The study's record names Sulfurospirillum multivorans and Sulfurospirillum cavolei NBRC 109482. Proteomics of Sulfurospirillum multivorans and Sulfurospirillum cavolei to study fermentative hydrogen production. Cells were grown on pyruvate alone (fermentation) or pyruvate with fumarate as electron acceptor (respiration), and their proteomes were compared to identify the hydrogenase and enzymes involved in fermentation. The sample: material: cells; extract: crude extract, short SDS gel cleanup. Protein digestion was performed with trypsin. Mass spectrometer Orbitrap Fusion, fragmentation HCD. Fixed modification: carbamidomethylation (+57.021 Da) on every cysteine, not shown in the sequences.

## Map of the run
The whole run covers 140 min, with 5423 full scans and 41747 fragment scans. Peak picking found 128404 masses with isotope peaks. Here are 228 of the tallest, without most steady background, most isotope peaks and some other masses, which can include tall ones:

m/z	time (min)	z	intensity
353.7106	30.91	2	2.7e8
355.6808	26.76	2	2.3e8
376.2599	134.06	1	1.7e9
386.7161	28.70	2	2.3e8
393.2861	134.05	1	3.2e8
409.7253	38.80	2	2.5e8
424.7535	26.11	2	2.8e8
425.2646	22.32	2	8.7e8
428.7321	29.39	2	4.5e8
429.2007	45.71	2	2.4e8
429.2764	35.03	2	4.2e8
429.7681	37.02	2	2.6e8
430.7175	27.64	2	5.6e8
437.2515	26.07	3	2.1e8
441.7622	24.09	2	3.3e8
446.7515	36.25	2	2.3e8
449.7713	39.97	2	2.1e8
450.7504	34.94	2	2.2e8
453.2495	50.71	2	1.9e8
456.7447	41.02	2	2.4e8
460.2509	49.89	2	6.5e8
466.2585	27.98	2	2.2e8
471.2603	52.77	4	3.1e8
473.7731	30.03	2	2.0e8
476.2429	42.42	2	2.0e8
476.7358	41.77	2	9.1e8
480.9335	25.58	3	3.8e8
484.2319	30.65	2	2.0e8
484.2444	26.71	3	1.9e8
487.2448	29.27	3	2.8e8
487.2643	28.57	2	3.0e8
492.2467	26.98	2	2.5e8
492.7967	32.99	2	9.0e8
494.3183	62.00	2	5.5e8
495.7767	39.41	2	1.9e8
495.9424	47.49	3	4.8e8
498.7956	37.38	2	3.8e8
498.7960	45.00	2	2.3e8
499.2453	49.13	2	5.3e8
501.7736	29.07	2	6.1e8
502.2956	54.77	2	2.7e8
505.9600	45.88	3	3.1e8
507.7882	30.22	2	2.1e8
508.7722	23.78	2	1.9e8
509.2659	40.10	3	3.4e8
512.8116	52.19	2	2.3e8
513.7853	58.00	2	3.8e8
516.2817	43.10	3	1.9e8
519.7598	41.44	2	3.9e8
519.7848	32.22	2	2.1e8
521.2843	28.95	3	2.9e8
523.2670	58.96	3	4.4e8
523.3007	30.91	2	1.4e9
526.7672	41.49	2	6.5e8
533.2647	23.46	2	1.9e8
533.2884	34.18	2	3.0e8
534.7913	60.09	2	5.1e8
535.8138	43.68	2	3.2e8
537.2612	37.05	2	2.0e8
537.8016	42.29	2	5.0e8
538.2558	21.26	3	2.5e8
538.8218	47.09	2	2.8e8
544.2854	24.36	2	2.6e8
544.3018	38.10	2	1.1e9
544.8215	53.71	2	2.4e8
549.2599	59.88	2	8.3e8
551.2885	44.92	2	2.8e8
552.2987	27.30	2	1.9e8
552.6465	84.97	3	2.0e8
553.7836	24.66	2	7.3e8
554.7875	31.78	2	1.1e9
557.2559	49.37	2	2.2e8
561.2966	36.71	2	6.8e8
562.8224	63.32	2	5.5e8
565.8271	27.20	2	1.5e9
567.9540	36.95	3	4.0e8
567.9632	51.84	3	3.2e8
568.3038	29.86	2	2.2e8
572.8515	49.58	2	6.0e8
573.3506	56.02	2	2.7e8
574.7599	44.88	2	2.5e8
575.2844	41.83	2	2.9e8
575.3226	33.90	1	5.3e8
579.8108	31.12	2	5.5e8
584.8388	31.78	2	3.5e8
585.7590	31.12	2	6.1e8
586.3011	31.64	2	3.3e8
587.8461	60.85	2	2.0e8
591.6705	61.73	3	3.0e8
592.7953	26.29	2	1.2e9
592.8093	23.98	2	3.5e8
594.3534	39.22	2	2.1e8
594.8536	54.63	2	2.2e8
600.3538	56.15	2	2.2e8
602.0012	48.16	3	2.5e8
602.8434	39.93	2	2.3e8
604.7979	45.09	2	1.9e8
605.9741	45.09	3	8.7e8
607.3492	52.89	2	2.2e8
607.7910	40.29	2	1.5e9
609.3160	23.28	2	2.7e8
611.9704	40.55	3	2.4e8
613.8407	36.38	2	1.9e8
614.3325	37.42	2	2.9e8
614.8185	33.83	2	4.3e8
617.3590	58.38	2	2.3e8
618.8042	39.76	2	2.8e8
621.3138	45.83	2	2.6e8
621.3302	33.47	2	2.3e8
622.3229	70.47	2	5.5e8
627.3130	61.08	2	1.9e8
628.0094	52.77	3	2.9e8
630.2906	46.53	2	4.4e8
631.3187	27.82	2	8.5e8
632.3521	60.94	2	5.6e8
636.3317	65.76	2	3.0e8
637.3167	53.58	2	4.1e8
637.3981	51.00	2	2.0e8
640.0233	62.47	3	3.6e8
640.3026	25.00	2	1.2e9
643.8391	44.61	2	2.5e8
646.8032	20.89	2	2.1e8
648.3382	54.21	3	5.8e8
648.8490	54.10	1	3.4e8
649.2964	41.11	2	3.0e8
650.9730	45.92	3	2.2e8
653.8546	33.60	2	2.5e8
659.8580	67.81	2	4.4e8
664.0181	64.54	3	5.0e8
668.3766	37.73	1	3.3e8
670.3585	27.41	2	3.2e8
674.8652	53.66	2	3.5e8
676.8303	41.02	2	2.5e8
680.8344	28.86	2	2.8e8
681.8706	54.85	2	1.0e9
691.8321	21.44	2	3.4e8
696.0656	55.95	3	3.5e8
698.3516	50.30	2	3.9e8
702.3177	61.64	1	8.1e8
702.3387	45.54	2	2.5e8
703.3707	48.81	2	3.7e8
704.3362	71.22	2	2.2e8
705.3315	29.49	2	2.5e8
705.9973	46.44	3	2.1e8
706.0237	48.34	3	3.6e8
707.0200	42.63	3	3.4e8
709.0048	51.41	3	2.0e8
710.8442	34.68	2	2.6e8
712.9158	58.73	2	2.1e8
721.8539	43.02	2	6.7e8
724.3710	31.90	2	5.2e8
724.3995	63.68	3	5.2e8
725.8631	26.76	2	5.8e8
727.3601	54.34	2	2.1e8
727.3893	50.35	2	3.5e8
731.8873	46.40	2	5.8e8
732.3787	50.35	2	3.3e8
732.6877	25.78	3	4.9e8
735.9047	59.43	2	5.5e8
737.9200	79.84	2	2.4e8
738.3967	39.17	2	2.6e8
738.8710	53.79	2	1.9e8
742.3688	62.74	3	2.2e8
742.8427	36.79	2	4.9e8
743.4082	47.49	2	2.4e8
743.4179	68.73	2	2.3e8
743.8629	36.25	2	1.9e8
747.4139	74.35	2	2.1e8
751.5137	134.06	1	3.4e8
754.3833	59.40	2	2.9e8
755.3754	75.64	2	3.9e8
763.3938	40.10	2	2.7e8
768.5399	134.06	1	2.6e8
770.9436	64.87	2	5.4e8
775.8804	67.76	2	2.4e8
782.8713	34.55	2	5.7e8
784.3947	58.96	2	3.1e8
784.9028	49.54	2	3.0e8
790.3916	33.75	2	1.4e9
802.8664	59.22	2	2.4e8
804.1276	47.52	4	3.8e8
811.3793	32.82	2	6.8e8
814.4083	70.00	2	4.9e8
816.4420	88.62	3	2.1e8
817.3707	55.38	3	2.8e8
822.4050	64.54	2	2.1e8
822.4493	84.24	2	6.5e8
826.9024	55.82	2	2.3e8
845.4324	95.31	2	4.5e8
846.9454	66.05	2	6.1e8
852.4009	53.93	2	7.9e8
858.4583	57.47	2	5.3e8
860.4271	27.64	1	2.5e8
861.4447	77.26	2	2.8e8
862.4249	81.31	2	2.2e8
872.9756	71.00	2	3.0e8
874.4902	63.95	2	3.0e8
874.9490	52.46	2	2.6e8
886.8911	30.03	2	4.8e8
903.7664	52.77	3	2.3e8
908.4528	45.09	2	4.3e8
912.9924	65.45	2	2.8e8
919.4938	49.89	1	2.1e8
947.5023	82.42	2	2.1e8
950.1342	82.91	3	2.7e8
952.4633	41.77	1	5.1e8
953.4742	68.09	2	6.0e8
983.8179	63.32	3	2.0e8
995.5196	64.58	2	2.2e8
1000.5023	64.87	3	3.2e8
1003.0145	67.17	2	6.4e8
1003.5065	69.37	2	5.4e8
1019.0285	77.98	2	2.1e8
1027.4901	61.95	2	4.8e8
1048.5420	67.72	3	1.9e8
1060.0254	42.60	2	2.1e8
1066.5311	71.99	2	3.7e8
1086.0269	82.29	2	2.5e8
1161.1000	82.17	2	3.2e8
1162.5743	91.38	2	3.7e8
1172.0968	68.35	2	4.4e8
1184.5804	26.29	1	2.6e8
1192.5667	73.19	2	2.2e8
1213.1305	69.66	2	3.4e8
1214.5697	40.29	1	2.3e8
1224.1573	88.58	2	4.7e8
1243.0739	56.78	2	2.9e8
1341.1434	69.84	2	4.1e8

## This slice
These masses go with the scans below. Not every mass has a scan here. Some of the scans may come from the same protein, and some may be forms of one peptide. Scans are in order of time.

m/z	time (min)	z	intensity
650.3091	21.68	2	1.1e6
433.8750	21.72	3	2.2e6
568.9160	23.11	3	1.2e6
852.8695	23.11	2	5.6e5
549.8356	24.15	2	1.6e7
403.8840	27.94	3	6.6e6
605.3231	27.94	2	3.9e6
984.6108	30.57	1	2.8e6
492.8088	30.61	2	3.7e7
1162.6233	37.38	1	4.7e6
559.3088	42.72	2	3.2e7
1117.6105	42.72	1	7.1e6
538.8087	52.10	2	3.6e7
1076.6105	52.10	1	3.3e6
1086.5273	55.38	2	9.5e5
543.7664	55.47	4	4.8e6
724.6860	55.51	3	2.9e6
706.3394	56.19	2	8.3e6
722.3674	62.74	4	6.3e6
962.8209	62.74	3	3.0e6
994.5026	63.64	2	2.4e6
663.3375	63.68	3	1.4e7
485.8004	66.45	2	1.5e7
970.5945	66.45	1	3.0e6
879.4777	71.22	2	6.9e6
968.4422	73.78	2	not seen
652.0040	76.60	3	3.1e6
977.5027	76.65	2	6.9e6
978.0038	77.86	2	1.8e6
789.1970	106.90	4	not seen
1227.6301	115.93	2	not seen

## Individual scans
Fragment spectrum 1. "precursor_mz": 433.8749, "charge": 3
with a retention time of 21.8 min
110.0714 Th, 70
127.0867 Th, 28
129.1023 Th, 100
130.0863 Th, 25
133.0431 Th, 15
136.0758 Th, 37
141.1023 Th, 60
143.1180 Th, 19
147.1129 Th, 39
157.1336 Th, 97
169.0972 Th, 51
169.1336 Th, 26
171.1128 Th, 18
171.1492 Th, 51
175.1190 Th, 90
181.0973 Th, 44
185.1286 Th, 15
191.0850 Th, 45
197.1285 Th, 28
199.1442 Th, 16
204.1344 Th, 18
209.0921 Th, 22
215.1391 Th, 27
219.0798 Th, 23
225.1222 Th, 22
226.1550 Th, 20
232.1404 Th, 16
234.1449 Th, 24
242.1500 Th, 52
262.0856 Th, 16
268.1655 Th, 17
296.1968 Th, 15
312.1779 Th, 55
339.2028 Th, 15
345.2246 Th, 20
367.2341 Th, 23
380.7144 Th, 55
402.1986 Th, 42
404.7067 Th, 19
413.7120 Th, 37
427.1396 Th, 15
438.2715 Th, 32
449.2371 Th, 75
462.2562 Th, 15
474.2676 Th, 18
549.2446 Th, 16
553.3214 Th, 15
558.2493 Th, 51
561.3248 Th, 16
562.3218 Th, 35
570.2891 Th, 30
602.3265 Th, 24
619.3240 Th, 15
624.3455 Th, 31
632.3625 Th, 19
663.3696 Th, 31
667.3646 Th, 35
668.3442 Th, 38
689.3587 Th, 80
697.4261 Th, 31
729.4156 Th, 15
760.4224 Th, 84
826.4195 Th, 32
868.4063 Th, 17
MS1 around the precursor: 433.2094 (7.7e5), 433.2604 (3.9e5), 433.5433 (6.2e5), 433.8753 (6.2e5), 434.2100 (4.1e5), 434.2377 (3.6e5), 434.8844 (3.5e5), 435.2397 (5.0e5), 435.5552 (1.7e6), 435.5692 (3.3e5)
Matched peaks:
157.1336 a2
175.1190 y1
689.3587 y6
110.0714 imm. H
558.2493 y9^2
413.7120 y7^2
826.4195 y7
602.3265 y5
345.2246 y3
404.7067 y7-H2O^2
474.2676 y4
549.2446 y9-H2O^2
232.1404 y2
185.1286 b2
133.0431 imm. C(cam)
427.1396 internal-CEH
Possible peptides:
#1 ALCEHSQEIGR (99%)
Source protein: HTH-type DNA-binding domain-containing acetyltransferase (SMUL_0912, A0AA86AKL7)
Likely co-fragmented peptide: MAM(+15.99)STPTIHHR [z=3] - y2 312.1779, y3 449.2371, y4 562.3218, y5 663.3696, y6 760.4224

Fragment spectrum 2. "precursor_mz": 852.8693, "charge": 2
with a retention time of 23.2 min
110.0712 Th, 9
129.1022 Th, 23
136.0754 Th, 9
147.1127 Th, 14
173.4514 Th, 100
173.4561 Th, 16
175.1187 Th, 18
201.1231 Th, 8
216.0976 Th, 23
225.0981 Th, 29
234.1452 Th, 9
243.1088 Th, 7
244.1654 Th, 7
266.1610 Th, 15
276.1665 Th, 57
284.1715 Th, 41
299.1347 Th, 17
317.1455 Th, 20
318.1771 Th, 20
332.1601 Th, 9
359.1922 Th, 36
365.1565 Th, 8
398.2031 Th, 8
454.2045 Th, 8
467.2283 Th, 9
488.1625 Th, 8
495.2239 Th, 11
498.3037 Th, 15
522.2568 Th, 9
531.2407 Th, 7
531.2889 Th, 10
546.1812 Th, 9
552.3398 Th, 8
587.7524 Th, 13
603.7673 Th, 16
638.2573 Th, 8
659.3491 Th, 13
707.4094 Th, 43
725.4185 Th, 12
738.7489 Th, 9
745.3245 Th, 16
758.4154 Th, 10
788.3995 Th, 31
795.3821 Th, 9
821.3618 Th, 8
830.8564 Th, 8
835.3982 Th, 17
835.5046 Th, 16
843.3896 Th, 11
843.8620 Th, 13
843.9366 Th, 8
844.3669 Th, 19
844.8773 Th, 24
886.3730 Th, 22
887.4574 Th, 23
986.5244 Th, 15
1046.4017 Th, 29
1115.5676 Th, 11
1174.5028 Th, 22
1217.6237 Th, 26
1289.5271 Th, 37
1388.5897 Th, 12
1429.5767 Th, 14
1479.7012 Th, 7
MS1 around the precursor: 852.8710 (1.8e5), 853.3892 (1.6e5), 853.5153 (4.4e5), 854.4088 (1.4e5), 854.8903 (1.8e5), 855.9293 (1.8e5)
Matched peaks:
276.1665 y2
1289.5271 y10
1046.4017 y8
216.0976 b2
886.3730 y7
1174.5028 y9
317.1455 b3
844.3669 precursor-H2O^2+i
175.1187 y1
299.1347 b3-H2O
745.3245 y12^2
1429.5767 b12
843.8620 precursor-H2O^2
587.7524 y9^2
1388.5897 y11
638.2573 y5
398.2031 b4-H2O
531.2407 b5
Possible peptides:
#1 TNTVDKCTFCSDTR (99%)
Source protein: Polysulfide reductase / sulfide dehydrogenase, chain B (SMUL_3281, A0AA86E459)

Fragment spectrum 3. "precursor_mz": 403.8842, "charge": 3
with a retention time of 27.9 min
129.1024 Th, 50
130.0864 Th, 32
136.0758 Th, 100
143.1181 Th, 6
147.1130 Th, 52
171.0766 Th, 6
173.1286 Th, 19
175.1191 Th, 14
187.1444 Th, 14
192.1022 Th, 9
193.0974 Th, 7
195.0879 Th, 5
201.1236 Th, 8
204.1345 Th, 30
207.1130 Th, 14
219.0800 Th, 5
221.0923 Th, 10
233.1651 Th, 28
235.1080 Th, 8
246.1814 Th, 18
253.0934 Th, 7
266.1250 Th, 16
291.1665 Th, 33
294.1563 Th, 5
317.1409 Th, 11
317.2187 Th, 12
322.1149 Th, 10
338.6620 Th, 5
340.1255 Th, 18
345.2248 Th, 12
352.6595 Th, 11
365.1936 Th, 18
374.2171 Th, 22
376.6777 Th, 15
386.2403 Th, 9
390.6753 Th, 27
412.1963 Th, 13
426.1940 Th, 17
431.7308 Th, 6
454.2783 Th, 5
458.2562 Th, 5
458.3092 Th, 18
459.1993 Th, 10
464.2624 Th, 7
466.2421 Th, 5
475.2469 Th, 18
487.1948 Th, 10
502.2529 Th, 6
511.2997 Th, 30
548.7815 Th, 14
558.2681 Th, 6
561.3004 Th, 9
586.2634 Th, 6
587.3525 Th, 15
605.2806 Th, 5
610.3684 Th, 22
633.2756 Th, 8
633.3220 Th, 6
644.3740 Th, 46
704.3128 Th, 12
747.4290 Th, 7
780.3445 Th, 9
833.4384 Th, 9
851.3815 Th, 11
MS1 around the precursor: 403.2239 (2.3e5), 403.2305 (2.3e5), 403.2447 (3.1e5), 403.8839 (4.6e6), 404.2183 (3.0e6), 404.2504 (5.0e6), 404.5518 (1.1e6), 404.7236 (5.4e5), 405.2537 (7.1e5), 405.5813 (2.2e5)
Matched peaks:
147.1130 y1
129.1024 y1-H2O
130.0864 y1-NH3
511.2997 y5
233.1651 a2
374.2171 y7^2
610.3684 y6
475.2469 y9^2
365.1936 internal-VGHA
246.1814 y2
340.1255 internal-SDH
266.1250 internal-GHA
548.7815 y10^2
317.2187 y3
487.1948 internal-FSDH
322.1149 internal-SDH-H2O
747.4290 y7
431.7308 y8^2
294.1563 internal-HVG
454.2783 y4
466.2421 y9-H2O^2
Possible peptides:
#1 IFSDHVGHAVK (99%)
Source protein: 3-isopropylmalate dehydratase large subunit (leuC2, A0AA86APN7)

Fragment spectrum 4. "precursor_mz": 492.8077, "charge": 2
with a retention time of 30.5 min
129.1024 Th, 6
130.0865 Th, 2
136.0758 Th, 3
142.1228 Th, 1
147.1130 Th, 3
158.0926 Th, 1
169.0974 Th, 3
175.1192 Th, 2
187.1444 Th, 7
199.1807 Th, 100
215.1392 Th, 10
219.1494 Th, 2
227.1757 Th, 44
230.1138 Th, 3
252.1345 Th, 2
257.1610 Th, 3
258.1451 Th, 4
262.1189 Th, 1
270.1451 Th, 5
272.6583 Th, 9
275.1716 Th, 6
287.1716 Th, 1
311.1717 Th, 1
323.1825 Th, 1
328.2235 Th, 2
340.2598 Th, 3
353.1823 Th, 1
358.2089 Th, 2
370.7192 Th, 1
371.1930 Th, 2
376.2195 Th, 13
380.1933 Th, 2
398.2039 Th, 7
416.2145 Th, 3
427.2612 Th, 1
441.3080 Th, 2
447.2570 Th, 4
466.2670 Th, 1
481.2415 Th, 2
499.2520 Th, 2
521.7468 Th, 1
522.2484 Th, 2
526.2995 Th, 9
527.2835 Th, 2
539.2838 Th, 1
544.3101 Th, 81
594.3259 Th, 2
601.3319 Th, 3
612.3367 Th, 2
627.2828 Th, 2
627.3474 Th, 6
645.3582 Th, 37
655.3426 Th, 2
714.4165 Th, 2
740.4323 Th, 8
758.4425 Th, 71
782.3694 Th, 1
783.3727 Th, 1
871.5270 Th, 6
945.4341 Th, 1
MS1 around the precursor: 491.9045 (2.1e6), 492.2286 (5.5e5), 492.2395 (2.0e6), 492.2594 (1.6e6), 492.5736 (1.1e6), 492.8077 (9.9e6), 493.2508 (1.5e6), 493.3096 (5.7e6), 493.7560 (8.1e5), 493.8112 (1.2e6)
Matched peaks:
199.1807 a2
544.3101 y5
758.4425 y7
227.1757 b2
645.3582 y6
376.2195 y3
215.1392 internal-IT
526.2995 y5-H2O
272.6583 y5^2
740.4323 y7-H2O
187.1444 internal-IT-CO
398.2039 internal-PATQ
275.1716 y2
129.1024 y1-H2O
871.5270 y8
627.3474 y6-H2O
270.1451 internal-TPA
258.1451 y2-NH3
447.2570 y4
147.1130 y1
257.1610 y2-H2O
340.2598 b3
230.1138 internal-TQ
169.0974 internal-PA
252.1345 internal-TPA-H2O
527.2835 y5-NH3
328.2235 internal-IIT
441.3080 b4
371.1930 internal-TPAT
358.2089 y3-H2O
130.0865 y1-NH3
370.7192 y7-H2O^2
323.1825 y6^2
427.2612 y8-H2O^2
Possible peptides:
#1 LIITPATQK (99%)
Source protein: 3-isopropylmalate dehydratase large subunit (leuC2, A0AA86APN7)

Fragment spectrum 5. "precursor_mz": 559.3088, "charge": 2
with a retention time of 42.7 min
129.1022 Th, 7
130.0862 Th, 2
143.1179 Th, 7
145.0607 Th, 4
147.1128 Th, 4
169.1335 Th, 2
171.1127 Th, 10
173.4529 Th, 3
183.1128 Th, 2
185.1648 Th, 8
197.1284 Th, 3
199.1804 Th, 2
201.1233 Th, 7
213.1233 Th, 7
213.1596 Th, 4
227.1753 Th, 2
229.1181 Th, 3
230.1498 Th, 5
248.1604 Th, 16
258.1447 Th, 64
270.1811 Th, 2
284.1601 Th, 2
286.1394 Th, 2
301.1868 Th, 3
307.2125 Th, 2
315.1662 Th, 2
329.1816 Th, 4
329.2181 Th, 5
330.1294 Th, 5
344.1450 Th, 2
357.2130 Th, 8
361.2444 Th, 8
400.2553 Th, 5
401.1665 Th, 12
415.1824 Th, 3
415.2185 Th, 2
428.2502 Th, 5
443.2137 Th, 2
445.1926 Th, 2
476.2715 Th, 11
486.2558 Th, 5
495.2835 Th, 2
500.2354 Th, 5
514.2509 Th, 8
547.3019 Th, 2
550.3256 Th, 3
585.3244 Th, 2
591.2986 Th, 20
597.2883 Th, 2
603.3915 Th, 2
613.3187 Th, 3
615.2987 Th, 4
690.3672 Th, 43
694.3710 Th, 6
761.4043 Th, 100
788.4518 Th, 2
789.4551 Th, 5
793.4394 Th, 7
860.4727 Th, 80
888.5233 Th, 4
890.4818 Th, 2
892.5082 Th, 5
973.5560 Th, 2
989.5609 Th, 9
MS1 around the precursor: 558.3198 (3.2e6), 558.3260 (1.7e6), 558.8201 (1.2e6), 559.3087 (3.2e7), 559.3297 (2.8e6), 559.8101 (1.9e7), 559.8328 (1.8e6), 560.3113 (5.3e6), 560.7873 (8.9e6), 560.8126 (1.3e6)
Matched peaks:
761.4043 y7
860.4727 y8
258.1447 b3
690.3672 y6
591.2986 y5
248.1604 y2
401.1665 internal-AVDD
476.2715 y4
171.1127 internal-GI
185.1648 internal-IV-CO
361.2444 y3
357.2130 b4
143.1179 internal-GI-CO
129.1022 y1-H2O
201.1233 internal-DI-CO
428.2502 b5
400.2553 a5
330.1294 internal-VDD
329.2181 a4
230.1498 a3
147.1128 y1
213.1596 internal-IV
145.0607 b2
229.1181 internal-DI
344.1450 internal-DDI
443.2137 internal-VDDI
270.1811 internal-GIV
445.1926 internal-DDIT
973.5560 y9
286.1394 internal-AVD
130.0862 y1-NH3
Possible peptides:
#1 SGIVAVDDITK (99%)
Source protein: 3-isopropylmalate dehydratase large subunit (leuC2, A0AA86APN7)
Likely co-fragmented peptide: KPVVFVAAMR [z=2] - y5 547.3019, y6 694.3710, y7 793.4394, y8 892.5082, y9 989.5609

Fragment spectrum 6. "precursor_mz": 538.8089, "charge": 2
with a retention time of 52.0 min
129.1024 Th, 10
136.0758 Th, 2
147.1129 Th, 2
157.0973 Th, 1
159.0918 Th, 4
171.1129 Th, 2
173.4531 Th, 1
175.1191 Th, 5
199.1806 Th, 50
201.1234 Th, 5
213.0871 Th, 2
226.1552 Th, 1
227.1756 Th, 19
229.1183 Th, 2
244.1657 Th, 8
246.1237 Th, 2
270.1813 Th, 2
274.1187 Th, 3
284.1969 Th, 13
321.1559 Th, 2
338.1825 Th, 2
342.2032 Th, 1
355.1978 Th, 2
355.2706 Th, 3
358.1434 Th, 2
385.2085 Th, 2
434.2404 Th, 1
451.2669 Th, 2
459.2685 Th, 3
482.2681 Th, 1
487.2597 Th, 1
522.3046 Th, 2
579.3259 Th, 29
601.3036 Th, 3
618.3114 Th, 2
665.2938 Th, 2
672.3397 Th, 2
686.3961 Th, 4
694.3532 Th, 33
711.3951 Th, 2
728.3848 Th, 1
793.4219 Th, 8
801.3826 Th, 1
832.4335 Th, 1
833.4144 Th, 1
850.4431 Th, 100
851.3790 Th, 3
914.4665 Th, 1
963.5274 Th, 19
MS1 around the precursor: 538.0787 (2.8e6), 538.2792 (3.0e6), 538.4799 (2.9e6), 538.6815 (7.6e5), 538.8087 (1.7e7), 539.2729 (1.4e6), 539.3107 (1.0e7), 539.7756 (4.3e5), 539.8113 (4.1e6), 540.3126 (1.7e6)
Matched peaks:
850.4431 y8
199.1806 a2
694.3532 y6
579.3259 y5
963.5274 y9
227.1756 b2
284.1969 b3
129.1024 internal-GV-CO
793.4219 y7
175.1191 y1
171.1129 internal-LG
451.2669 y3
338.1825 y2
522.3046 y4
321.1559 y2-NH3
136.0758 imm. Y
270.1813 internal-LGV
385.2085 internal-LGVD
482.2681 y9^2
157.0973 internal-GV
833.4144 y8-NH3
832.4335 y8-H2O
434.2404 y3-NH3
Possible peptides:
#1 ILGVDGALYR (99%)
Source protein: 3-isopropylmalate dehydratase large subunit (leuC2, A0AA86APN7)
Likely co-fragmented peptide: VESWIHTNHKPDISKLEAPMEPK [z=5] - y1 147.1129, b2 229.1183, y2 244.1657, y5 601.3036, y6 672.3397, y7 801.3826, y8 914.4665

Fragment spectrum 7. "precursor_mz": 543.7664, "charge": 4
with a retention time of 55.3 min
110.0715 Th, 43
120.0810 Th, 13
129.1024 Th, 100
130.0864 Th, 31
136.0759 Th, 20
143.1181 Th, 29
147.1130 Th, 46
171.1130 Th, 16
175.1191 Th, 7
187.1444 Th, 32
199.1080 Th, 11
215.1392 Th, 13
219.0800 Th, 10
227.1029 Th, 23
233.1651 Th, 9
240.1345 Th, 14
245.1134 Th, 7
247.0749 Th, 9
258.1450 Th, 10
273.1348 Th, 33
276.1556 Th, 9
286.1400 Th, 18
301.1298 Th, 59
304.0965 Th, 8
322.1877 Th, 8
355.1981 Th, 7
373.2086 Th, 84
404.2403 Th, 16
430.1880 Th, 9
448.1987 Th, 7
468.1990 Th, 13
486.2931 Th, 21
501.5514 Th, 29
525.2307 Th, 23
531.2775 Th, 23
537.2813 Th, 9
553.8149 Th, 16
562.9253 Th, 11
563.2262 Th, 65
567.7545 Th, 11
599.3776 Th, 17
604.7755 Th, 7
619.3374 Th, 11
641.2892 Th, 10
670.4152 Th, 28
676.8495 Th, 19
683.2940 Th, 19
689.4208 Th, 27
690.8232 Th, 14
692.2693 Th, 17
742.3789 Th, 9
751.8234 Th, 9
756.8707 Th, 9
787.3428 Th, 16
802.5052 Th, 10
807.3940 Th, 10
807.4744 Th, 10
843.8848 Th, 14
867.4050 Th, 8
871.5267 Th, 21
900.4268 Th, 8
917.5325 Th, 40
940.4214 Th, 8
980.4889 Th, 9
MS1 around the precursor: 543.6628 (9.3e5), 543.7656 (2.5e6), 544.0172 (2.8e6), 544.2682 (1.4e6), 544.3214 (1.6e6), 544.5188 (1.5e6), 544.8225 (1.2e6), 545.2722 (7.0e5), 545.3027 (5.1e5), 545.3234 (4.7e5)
Matched peaks:
129.1024 y1-H2O
373.2086 y3
563.2262 b4
301.1298 b2
147.1130 y1
110.0715 imm. H
273.1348 a2
130.0864 y1-NH3
501.5514 b12^3
670.4152 y6
227.1029 internal-PE
525.2307 b13^3
486.2931 y4
136.0759 imm. Y
676.8495 y12^2
683.2940 b11^2
692.2693 b5
599.3776 y5
404.2403 y7^2
787.3428 b13^2
553.8149 y10^2
843.8848 b14^2
468.1990 b7^2
120.0810 imm. F
199.1080 internal-PE-CO
562.9253 b14^3
619.3374 y11^2
807.4744 y7
258.1450 y2-H2O
219.0800 internal-DM-CO
276.1556 y2
247.0749 internal-DM
751.8234 b12^2
537.2813 y14^3
430.1880 b3-H2O
322.1877 internal-HAL
304.0965 internal-DMG
900.4268 b15^2
448.1987 b3
355.1981 y3-H2O
Possible peptides:
#1 HYFDEKDMGIEHALLPEK (99%)
Source protein: 3-isopropylmalate dehydratase large subunit (leuC2, A0AA86APN7)
Likely co-fragmented peptide: AVDLGAITSLK [z=2] - b2 171.1130, b3 286.1400, y7 689.4208, y8 802.5052, y9 917.5325

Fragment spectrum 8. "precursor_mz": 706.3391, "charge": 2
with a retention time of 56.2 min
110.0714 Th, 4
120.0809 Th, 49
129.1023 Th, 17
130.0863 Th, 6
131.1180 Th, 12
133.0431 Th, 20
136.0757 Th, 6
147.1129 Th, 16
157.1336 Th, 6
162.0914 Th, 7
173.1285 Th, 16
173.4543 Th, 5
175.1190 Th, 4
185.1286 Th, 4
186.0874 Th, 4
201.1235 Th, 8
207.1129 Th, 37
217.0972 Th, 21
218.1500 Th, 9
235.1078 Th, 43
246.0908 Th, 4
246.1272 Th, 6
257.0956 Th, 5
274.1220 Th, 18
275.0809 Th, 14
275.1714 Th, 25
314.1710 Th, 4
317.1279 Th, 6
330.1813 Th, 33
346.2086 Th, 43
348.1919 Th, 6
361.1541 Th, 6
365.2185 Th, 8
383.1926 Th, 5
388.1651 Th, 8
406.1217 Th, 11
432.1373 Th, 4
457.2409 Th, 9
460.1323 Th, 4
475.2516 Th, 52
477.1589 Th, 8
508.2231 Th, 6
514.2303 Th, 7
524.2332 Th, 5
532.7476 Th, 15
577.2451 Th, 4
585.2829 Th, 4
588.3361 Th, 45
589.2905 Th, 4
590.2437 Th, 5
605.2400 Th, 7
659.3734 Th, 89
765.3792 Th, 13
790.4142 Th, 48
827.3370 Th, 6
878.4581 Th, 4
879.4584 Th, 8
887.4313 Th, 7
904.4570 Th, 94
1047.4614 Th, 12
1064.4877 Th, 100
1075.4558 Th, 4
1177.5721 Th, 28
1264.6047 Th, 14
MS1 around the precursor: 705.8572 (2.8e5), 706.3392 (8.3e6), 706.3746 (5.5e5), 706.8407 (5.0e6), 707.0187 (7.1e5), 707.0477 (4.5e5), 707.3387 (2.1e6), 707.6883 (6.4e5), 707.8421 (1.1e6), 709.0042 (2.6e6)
Matched peaks:
1064.4877 y10
904.4570 y9
659.3734 y7
475.2516 y5
120.0809 imm. F
790.4142 y8
588.3361 y6
235.1078 b2
346.2086 y4
207.1129 a2
330.1813 b3-H2O
1177.5721 y11
275.1714 y3
217.0972 b2-H2O
133.0431 imm. C(cam)
274.1220 internal-LC
129.1023 y1-H2O
147.1129 y1
532.7476 y10^2
1264.6047 y12
275.0809 internal-CN
1047.4614 y10-NH3
406.1217 internal-CNM
218.1500 y2
457.2409 y5-H2O
388.1651 internal-LCN
477.1589 internal-CNMA
201.1235 y2-NH3
605.2400 b5-NH3
887.4313 y9-NH3
130.0863 y1-NH3
317.1279 internal-NMA
246.1272 internal-LC-CO
361.1541 internal-SLC
508.2231 b4
157.1336 internal-AI-CO
348.1919 b3
524.2332 y10-NH3^2
246.0908 internal-NM
589.2905 y11^2
314.1710 internal-AIE
185.1286 internal-AI
Possible peptides:
#1 FSLCNMAIEAGAK (99%)
Source protein: 3-isopropylmalate dehydratase large subunit (leuC2, A0AA86APN7)

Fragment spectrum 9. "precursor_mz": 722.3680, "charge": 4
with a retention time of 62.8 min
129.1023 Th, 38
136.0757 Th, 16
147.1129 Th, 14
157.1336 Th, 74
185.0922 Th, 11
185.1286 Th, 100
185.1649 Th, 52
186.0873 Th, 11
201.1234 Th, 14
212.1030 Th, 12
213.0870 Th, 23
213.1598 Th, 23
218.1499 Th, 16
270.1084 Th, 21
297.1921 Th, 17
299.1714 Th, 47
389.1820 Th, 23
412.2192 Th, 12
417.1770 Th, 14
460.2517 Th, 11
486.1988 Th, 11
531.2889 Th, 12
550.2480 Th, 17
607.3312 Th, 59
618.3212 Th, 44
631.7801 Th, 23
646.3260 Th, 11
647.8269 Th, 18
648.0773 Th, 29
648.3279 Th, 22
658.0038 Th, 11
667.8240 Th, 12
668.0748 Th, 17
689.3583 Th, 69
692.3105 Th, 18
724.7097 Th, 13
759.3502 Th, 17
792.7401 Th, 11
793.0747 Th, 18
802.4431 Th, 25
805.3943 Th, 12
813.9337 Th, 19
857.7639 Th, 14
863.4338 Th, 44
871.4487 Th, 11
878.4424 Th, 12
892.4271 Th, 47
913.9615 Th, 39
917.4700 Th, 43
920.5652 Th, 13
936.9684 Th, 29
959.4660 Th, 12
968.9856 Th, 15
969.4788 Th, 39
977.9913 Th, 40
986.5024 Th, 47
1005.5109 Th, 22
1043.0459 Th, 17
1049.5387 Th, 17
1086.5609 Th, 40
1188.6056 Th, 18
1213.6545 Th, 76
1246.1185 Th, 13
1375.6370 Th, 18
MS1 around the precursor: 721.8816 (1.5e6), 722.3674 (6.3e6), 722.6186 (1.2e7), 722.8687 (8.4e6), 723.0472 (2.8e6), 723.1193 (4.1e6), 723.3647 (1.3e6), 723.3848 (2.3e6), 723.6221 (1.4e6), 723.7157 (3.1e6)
Matched peaks:
185.1286 b2
1213.6545 y12
157.1336 a2
689.3583 y7
607.3312 y12^2
986.5024 y18^2
299.1714 b3
863.4338 y24^3
618.3212 y6
917.4700 y9
977.9913 y18-NH3^2
1086.5609 y20^2
129.1023 y1-H2O
648.0773 y24^4+i
936.9684 y17^2
802.4431 y8
213.0870 internal-PD
648.3279 y24^4+2i
270.1084 internal-PDG
813.9337 y15^2
1188.6056 y22^2
793.0747 y22^3+i
647.8269 y24^4
297.1921 internal-PAK
1043.0459 y19^2
136.0757 imm. Y
218.1499 y2
147.1129 y1
417.1770 internal-PDGF
201.1234 y2-NH3
1246.1185 y23^2
724.7097 y20^3
212.1030 internal-NP
412.2192 internal-PAKD
531.2889 y5
186.0873 internal-AN
185.0922 internal-PD-CO
460.2517 y4
658.0038 y18^3
871.4487 y16^2
792.7401 y22^3
Possible peptides:
#1 LANPDGFSIVMDHYIPAKDIASANQAK (99%)
Source protein: 3-isopropylmalate dehydratase large subunit (leuC2, A0AA86APN7)
Likely co-fragmented peptide: LVQAEVSHANILSIDTEEAK [z=3] - b2 213.1598, y6 692.3105, y7 805.3943, y8 892.4271, y9 1005.5109, b10 1049.5387

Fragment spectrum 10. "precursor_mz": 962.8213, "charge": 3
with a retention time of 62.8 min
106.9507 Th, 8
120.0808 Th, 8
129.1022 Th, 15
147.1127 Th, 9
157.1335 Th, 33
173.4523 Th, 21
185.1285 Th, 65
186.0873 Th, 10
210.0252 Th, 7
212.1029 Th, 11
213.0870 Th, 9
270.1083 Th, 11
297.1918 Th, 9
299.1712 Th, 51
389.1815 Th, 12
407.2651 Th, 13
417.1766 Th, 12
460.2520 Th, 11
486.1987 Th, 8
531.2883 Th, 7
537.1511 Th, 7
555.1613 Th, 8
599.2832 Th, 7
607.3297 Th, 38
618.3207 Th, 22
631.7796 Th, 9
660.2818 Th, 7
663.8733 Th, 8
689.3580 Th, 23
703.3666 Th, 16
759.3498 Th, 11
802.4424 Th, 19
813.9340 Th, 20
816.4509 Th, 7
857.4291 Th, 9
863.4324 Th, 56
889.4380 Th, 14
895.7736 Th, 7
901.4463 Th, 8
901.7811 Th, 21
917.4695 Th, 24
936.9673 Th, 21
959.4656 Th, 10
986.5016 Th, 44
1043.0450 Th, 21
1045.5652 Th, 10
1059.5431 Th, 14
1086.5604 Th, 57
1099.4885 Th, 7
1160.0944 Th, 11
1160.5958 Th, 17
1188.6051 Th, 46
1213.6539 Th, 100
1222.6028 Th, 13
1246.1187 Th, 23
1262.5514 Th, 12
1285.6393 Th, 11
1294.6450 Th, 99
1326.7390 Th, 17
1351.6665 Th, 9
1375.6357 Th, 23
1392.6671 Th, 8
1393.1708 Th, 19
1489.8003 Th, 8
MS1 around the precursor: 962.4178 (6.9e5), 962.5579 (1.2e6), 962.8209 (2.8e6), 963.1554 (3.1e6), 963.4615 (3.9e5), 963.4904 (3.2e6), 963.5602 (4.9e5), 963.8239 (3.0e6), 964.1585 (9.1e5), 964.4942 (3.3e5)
Same neutral mass as scan 9, at another charge and at about the same time. The peaks in common include scan 9's y15^2, y17^2, y18^2, y19^2, y20^2, y22^2, y23^2 and y24^3.
Matched peaks:
1213.6539 y12
1294.6450 y24^2
185.1285 b2
1086.5604 y20^2
863.4324 y24^3
299.1712 b3
1188.6051 y22^2
986.5016 y18^2
607.3297 y12^2
157.1335 a2
917.4695 y9
689.3580 y7
1246.1187 y23^2
618.3207 y6
901.7811 y25^3+i
936.9673 y17^2
1043.0450 y19^2
813.9340 y15^2
802.4424 y8
1326.7390 y13
1160.5958 y21^2+i
129.1022 y1-H2O
417.1766 internal-PDGF
1285.6393 y24-H2O^2
1160.0944 y21^2
460.2520 y4
270.1083 internal-PDG
212.1029 internal-NP
186.0873 internal-AN
1045.5652 y10
1351.6665 y25^2
147.1127 y1
213.0870 internal-PD
297.1918 internal-PAK
120.0808 imm. F
901.4463 y25^3
663.8733 y13^2
1489.8003 y14
531.2883 y5
Possible peptides:
#1 LANPDGFSIVMDHYIPAKDIASANQAK (99%)
Source protein: 3-isopropylmalate dehydratase large subunit (leuC2, A0AA86APN7)

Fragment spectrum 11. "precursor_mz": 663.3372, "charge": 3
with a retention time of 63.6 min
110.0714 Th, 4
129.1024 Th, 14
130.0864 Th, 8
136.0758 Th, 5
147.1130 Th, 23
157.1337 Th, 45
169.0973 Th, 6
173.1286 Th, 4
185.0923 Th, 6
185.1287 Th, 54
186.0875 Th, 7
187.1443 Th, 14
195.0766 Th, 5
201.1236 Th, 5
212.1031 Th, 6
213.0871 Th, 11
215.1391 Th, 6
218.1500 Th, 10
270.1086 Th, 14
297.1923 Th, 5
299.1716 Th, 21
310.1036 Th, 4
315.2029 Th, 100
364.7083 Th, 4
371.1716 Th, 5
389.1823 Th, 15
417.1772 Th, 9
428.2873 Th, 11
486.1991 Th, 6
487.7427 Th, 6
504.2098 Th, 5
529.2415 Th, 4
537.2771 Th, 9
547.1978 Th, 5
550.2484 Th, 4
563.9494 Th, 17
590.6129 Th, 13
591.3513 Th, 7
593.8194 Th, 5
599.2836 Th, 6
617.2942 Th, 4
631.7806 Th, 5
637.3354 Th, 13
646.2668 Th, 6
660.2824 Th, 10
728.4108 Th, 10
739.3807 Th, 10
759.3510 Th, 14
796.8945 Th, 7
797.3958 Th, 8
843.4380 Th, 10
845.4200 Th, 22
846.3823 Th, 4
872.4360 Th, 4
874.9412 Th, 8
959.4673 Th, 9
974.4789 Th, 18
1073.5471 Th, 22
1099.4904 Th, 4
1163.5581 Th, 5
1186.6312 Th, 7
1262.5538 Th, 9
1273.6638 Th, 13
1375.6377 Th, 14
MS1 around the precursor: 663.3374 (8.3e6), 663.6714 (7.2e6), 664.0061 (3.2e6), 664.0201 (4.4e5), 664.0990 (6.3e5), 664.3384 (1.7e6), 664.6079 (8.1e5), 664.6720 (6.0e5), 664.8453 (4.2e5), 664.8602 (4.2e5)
Compared with scan 10, the neutral mass is about 898.45 Da lighter. Shared peaks include that scan's b2, b3 and y1. Shifted by that mass, divided by the ion's charge: scan 10's y12 to 315.2029 (y3 here), y13 to 428.2873 (y4 here), y14 to 591.3513 (y5 here), y15^2 to 364.7083 (y6^2 here), y17^2 to 487.7427 (y8^2 here).
Matched peaks:
315.2029 y3
185.1287 b2
157.1337 a2
147.1130 y1
1073.5471 y9
845.4200 y15^2
299.1716 b3
974.4789 y8
563.9494 y15^3
270.1086 internal-PDG
129.1024 y1-H2O
1273.6638 y11
637.3354 y11^2
428.2873 y4
213.0871 internal-PD
728.4108 y6
739.3807 y13^2
218.1500 y2
843.4380 y7
417.1772 internal-PDGF
537.2771 y9^2
130.0864 y1-NH3
797.3958 y14^2+i
186.0875 internal-AN
796.8945 y14^2
591.3513 y5
1186.6312 y10
487.7427 y8^2
169.0973 internal-PA
212.1031 internal-NP
185.0923 internal-PD-CO
547.1978 internal-MDHY
136.0758 imm. Y
201.1236 y2-NH3
297.1923 y3-H2O
593.8194 y10^2
504.2098 internal-PDGFS
364.7083 y6^2
617.2942 internal-PDGFSI
529.2415 internal-DHYI
110.0714 imm. H
Possible peptides:
#1 LANPDGFSIVMDHYIPAK (99%)
Source protein: 3-isopropylmalate dehydratase large subunit (leuC2, A0AA86APN7)

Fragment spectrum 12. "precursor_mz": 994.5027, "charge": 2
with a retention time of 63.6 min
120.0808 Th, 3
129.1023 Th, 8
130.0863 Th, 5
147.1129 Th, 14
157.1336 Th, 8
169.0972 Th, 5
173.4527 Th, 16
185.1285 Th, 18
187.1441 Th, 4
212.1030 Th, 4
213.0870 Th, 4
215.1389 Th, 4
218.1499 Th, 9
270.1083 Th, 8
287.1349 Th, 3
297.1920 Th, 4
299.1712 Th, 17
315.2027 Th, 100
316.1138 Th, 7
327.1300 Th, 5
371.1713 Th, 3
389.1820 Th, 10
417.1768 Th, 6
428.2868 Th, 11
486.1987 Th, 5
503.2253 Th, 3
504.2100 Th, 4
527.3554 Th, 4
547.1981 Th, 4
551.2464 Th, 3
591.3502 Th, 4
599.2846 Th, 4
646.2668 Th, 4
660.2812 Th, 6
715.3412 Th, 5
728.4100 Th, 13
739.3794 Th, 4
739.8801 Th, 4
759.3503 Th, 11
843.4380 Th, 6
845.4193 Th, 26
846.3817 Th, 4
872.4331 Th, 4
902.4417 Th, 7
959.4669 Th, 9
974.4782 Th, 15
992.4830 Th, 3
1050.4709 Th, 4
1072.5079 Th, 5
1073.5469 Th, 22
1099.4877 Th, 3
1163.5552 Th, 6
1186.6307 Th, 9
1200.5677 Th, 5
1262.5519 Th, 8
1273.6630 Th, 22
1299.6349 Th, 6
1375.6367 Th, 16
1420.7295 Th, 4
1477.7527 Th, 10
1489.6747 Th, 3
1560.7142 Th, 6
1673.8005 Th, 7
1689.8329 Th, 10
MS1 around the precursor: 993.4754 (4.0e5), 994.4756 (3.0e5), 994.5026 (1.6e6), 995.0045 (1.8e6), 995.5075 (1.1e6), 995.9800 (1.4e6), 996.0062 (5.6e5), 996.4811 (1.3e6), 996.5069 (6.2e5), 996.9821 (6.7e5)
Same neutral mass as scan 11, in a different charge state and at about the same time. Shared peaks include scan 11's y6, y7, y8, y9, y10, y11, y13^2 and y15^2.
Matched peaks:
315.2027 y3
845.4193 y15^2
1273.6630 y11
1073.5469 y9
185.1285 b2
299.1712 b3
974.4782 y8
147.1129 y1
728.4100 y6
428.2868 y4
1477.7527 y13
1689.8329 y15
1186.6307 y10
218.1499 y2
129.1023 y1-H2O
270.1083 internal-PDG
157.1336 a2
1673.8005 b15
902.4417 y16^2
843.4380 y7
417.1768 internal-PDGF
1560.7142 b14
169.0972 internal-PA
715.3412 b7
327.1300 internal-NPD
130.0863 y1-NH3
213.0870 internal-PD
1420.7295 y12
212.1030 internal-NP
547.1981 internal-MDHY
591.3502 y5
504.2100 internal-PDGFS
739.8801 y13^2+i
297.1920 y3-H2O
739.3794 y13^2
120.0808 imm. F
551.2464 b6-NH3
Possible peptides:
#1 LANPDGFSIVMDHYIPAK (99%)
Source protein: 3-isopropylmalate dehydratase large subunit (leuC2, A0AA86APN7)

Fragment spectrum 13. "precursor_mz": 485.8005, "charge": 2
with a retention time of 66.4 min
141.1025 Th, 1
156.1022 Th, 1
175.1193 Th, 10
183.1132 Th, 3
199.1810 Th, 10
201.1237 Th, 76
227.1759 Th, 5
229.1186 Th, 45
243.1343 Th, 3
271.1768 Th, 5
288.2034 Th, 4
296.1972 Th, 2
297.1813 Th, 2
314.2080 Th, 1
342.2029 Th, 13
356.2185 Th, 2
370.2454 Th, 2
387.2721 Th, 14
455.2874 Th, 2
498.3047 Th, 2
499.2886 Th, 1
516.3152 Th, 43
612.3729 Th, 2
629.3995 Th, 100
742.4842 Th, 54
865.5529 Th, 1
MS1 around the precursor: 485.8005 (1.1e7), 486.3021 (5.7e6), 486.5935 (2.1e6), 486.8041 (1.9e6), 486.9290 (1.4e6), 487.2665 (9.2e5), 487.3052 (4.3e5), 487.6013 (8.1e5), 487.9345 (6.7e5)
Matched peaks:
629.3995 y5
201.1237 a2
742.4842 y6
229.1186 b2
516.3152 y4
387.2721 y3
342.2029 b3
175.1193 y1
199.1810 internal-LI-CO
227.1759 internal-LI
271.1768 y2-NH3
288.2034 y2
243.1343 internal-LE
455.2874 b4
498.3047 y4-H2O
356.2185 internal-ILE
370.2454 y3-NH3
612.3729 y5-NH3
499.2886 y4-NH3
314.2080 a3
Possible peptides:
#1 DLILEVIR (99%)
Source protein: 3-isopropylmalate dehydratase large subunit (leuC2, A0AA86APN7)

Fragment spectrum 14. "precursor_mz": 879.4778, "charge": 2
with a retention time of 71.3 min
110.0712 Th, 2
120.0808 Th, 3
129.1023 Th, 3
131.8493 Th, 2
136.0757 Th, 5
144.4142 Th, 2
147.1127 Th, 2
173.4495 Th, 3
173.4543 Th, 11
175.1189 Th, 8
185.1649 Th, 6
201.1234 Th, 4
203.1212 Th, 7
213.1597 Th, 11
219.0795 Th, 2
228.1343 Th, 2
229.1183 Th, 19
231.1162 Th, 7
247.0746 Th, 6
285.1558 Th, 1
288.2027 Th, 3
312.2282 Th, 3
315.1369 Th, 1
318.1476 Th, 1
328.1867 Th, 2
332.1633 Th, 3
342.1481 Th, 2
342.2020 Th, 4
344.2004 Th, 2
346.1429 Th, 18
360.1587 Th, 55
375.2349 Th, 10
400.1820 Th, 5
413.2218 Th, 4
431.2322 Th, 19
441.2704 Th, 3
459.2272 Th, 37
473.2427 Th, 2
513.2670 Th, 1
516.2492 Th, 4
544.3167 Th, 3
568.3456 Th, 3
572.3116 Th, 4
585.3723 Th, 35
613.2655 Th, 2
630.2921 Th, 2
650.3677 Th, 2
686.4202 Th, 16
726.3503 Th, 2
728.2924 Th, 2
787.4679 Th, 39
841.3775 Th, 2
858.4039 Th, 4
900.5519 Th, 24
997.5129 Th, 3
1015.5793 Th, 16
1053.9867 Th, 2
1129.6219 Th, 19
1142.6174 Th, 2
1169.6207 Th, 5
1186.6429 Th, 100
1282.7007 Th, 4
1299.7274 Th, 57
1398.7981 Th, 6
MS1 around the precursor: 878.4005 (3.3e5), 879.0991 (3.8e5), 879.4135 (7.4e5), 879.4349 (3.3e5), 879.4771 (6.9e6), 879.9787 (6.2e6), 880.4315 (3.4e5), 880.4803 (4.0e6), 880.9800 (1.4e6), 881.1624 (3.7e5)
Matched peaks:
1186.6429 y11
1299.7274 y12
360.1587 b3
787.4679 y7
459.2272 b4
585.3723 y5
900.5519 y8
1129.6219 y10
229.1183 b2
431.2322 a4
346.1429 internal-DMV
686.4202 y6
1015.5793 y9
213.1597 internal-VI
375.2349 y3
175.1189 y1
203.1212 internal-MV-CO
231.1162 internal-MV
247.0746 internal-DM
185.1649 internal-VI-CO
1398.7981 y13
1169.6207 y11-NH3
400.1820 internal-IGND
572.3116 b5
1282.7007 y12-NH3
201.1234 a2
858.4039 b8
288.2027 y2
332.1633 a3
544.3167 a5
568.3456 y5-NH3
841.3775 b8-NH3
344.2004 internal-MVI
219.0795 internal-DM-CO
650.3677 y12^2
342.1481 b3-H2O
726.3503 b7-NH3
285.1558 internal-IGN
Possible peptides:
#1 IDMVIGNDITTPISIR (99%)
Source protein: 3-isopropylmalate dehydratase large subunit (leuC2, A0AA86APN7)

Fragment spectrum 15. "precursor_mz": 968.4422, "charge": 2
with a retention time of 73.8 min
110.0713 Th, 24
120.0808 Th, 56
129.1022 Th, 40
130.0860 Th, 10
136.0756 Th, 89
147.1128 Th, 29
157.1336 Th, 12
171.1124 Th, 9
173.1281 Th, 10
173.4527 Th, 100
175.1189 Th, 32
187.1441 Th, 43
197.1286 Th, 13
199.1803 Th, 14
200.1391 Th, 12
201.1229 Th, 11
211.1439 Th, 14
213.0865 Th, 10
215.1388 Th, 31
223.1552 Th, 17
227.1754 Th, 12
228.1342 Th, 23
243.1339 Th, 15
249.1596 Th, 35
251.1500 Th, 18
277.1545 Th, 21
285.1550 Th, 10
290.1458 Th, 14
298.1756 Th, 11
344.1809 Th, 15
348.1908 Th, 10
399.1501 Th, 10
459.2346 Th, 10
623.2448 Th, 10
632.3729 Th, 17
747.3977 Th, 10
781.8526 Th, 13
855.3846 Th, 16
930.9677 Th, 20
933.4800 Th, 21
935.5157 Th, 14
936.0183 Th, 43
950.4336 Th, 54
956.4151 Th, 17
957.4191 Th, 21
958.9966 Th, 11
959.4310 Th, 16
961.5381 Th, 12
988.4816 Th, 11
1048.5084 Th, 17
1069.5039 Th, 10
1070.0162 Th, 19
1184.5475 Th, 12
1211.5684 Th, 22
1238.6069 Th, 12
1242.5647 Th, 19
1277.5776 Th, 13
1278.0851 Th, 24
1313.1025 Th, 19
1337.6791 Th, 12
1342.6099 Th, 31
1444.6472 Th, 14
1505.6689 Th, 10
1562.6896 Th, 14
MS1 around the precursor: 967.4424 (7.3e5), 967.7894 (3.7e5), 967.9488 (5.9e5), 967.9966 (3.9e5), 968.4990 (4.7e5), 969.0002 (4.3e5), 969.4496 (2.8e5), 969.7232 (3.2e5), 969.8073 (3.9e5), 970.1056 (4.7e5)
Matched peaks:
136.0756 imm. Y
120.0808 imm. F
187.1441 a2
175.1189 y1
215.1388 b2
957.4191 y8+i
956.4151 y8
344.1809 b3
290.1458 y2
197.1286 b2-H2O
623.2448 y5
1069.5039 y9
Possible peptides:
#1 TLEFTGDTIGYLSMDDR with an M+2 precursor (80%)
#2 another sequence or form (20%)
Source protein: 3-isopropylmalate dehydratase large subunit (leuC2, A0AA86APN7), if the peptide is right

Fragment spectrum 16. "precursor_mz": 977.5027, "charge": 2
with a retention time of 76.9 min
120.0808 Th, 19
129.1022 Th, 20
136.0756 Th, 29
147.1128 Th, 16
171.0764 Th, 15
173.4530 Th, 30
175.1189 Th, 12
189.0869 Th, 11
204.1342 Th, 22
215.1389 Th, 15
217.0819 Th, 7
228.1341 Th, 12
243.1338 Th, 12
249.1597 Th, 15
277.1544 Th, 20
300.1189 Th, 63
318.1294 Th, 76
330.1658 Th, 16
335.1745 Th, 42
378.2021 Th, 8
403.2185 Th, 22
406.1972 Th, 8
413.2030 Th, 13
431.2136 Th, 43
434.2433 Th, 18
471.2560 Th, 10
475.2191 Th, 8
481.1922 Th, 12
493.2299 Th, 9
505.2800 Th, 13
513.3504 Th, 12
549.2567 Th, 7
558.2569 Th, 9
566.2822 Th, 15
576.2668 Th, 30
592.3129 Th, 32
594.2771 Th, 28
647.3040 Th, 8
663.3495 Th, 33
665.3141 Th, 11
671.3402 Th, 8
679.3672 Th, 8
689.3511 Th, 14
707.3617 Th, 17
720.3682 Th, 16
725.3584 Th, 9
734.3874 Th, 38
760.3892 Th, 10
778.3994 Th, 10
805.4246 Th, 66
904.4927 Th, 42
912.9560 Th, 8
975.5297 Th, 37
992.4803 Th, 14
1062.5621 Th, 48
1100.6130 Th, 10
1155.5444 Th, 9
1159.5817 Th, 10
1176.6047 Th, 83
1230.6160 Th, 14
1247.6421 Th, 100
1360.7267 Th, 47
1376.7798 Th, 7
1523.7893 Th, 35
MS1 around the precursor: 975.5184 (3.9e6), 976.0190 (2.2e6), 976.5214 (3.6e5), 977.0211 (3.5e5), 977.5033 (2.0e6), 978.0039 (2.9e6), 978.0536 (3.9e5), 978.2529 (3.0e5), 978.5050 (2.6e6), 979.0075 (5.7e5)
Matched peaks:
1247.6421 y14
1176.6047 y13
318.1294 b3
805.4246 y9
300.1189 b3-H2O
1062.5621 y12
1360.7267 y15
431.2136 b4
904.4927 y10
335.1745 y3
734.3874 y8
975.5297 y11
1523.7893 y16
663.3495 y7
592.3129 y6
576.2668 b5-H2O
136.0756 imm. Y
594.2771 b5
403.2185 a4
204.1342 y2
129.1022 y1-H2O
277.1544 internal-IY
434.2433 y4
707.3617 b6
330.1658 internal-SEI
147.1128 y1
566.2822 a5
171.0764 b2-H2O
249.1597 internal-IY-CO
215.1389 internal-EI-CO
1230.6160 y14-NH3
689.3511 b6-H2O
505.2800 y5
413.2030 b4-H2O
243.1338 internal-EI
189.0869 b2
1159.5817 y13-NH3
778.3994 b7
760.3892 b7-H2O
493.2299 internal-SEIY
406.1972 internal-EIY
679.3672 a6
217.0819 internal-SE
Possible peptides:
#1 TSEIYLANSAVAAASAVMGK (99%)
Source protein: 3-isopropylmalate dehydratase large subunit (leuC2, A0AA86APN7)

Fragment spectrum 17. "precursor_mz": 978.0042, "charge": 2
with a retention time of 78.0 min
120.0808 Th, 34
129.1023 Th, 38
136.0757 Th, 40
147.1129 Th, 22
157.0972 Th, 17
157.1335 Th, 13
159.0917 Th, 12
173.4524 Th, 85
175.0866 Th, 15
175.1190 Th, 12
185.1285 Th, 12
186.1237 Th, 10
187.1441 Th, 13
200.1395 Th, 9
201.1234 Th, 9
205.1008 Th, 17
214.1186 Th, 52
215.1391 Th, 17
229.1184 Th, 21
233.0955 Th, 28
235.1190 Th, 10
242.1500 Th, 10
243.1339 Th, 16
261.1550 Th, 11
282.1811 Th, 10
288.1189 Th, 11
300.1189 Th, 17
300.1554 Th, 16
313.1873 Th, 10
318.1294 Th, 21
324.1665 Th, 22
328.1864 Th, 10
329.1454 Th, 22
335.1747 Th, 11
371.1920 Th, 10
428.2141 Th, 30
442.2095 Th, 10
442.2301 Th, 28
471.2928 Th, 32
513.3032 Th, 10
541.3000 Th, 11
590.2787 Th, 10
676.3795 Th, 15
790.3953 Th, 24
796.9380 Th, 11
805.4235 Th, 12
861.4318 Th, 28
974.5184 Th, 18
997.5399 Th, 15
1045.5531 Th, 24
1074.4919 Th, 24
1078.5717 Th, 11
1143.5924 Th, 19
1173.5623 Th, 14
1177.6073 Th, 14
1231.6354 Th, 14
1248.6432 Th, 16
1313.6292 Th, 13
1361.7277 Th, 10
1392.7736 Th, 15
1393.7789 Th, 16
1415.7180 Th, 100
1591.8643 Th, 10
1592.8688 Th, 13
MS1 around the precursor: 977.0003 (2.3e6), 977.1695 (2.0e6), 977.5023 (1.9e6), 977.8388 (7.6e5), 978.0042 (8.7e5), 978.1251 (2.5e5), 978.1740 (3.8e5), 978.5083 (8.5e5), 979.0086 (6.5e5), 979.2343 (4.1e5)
Matched peaks:
136.0757 imm. Y
129.1023 y1-H2O
147.1129 y1
318.1294 b3
300.1189 b3-H2O
805.4235 y9
335.1747 y3
186.1237 y2-H2O
Possible peptides:
#1 TSEIYLAN(+0.98)SAVAAASAVMGK (25%)
#2 TSEIYLANSAVAAASAVMGK with an M+1 precursor (5%)
#3 another sequence or form (70%)
Source protein: 3-isopropylmalate dehydratase large subunit (leuC2, A0AA86APN7), if the peptide is right

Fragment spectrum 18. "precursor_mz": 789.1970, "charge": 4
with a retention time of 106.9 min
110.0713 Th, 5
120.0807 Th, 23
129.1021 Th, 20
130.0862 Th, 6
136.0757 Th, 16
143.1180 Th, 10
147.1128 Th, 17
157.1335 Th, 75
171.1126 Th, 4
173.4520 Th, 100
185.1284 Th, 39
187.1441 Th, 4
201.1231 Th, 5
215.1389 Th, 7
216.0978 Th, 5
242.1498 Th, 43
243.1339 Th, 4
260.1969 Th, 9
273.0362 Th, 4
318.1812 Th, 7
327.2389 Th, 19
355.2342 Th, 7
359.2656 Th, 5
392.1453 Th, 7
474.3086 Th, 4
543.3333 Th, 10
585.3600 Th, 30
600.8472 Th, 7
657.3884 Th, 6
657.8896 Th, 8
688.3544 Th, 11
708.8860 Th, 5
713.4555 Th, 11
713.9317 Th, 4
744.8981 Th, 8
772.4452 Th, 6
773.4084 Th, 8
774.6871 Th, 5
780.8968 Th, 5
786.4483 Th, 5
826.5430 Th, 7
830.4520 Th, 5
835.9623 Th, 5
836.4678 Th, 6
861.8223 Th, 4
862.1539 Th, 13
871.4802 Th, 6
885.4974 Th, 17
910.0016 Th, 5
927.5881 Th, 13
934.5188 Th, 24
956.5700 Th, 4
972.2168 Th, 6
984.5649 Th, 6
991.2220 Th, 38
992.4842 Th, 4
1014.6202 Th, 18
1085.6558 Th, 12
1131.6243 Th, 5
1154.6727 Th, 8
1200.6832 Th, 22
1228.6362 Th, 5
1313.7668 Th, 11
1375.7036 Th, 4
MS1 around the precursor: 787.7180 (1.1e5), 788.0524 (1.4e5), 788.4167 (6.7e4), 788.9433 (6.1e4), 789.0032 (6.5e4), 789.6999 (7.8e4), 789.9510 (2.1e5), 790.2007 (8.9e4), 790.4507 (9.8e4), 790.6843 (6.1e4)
Matched peaks: no ion series assigned
Possible peptides: no peptide assigned

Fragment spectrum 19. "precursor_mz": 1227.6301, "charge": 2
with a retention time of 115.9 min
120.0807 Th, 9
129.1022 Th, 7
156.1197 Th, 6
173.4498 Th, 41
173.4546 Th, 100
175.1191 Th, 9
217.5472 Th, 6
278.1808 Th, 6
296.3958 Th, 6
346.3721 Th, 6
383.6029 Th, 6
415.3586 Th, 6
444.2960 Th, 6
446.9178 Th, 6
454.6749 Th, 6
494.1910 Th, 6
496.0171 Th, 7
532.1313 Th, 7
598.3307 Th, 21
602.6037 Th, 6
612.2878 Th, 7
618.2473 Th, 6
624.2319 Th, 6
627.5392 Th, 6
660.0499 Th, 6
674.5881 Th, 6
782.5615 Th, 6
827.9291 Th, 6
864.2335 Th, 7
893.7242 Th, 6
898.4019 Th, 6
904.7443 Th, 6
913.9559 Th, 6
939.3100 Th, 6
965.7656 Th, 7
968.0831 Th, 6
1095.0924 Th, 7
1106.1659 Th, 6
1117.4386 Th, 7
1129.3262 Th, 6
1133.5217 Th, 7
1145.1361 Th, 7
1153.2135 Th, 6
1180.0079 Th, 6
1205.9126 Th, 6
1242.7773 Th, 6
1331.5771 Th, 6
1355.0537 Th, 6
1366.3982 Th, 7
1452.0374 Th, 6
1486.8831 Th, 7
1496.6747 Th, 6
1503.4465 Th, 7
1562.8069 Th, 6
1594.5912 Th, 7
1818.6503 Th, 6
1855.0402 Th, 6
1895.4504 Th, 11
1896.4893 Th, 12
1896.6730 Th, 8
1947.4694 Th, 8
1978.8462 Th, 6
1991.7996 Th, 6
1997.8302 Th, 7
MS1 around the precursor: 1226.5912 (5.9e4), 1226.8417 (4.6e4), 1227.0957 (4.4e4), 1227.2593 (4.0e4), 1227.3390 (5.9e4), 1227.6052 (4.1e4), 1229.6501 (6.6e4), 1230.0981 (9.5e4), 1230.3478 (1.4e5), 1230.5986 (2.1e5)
Matched peaks: no ion series assigned
Possible peptides: unassigned

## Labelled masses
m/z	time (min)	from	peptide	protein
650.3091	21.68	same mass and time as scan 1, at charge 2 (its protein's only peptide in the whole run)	ALCEHSQEIGR	HTH-type DNA-binding domain-containing acetyltransferase (A0AA86AKL7) (rests on one peptide)
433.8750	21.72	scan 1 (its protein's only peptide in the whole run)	ALCEHSQEIGR	HTH-type DNA-binding domain-containing acetyltransferase (A0AA86AKL7) (rests on one peptide)
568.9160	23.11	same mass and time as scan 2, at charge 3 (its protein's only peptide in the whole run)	TNTVDKCTFCSDTR	Polysulfide reductase / sulfide dehydrogenase, chain B (A0AA86E459) (rests on one peptide)
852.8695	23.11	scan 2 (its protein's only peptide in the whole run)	TNTVDKCTFCSDTR	Polysulfide reductase / sulfide dehydrogenase, chain B (A0AA86E459) (rests on one peptide)
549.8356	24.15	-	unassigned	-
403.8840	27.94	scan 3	IFSDHVGHAVK	leuC2
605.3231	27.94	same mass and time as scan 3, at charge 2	IFSDHVGHAVK	leuC2
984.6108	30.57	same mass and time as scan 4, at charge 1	LIITPATQK	leuC2
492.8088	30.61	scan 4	LIITPATQK	leuC2
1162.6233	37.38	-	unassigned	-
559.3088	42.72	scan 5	SGIVAVDDITK	leuC2
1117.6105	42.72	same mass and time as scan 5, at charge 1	SGIVAVDDITK	leuC2
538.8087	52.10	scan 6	ILGVDGALYR	leuC2
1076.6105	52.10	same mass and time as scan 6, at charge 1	ILGVDGALYR	leuC2
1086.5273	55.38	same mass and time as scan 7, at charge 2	HYFDEKDMGIEHALLPEK	leuC2
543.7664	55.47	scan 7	HYFDEKDMGIEHALLPEK	leuC2
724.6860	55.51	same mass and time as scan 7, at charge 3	HYFDEKDMGIEHALLPEK	leuC2
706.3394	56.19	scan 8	FSLCNMAIEAGAK	leuC2
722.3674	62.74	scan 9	LANPDGFSIVMDHYIPAKDIASANQAK	leuC2
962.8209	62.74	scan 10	LANPDGFSIVMDHYIPAKDIASANQAK	leuC2
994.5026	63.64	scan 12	LANPDGFSIVMDHYIPAK	leuC2
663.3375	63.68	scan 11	LANPDGFSIVMDHYIPAK	leuC2
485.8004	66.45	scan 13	DLILEVIR	leuC2
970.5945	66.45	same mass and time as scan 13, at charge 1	DLILEVIR	leuC2
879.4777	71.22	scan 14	IDMVIGNDITTPISIR	leuC2
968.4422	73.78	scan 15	TLEFTGDTIGYLSMDDR with an M+2 precursor (uncertain)	leuC2, if the peptide is right
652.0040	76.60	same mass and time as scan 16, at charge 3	TSEIYLANSAVAAASAVMGK	leuC2
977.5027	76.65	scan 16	TSEIYLANSAVAAASAVMGK	leuC2
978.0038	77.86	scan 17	TSEIYLAN(+0.98)SAVAAASAVMGK (only a guess)	leuC2, if the peptide is right
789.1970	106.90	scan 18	unassigned	-
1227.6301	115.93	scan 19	unassigned	-

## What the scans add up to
- Scans 3, 4, 5, 6, 7, 8, 9, 10, 11, 12, 13, 14 and 16: 11 peptides of 3-isopropylmalate dehydratase large subunit (leuC2, A0AA86APN7). These scans cover residues 9-19, 28-43, 53-79, 92-109, 176-193, 211-234, 328-336 and 395-414 of its 421 residues. Scans 15 and 17 may belong here too.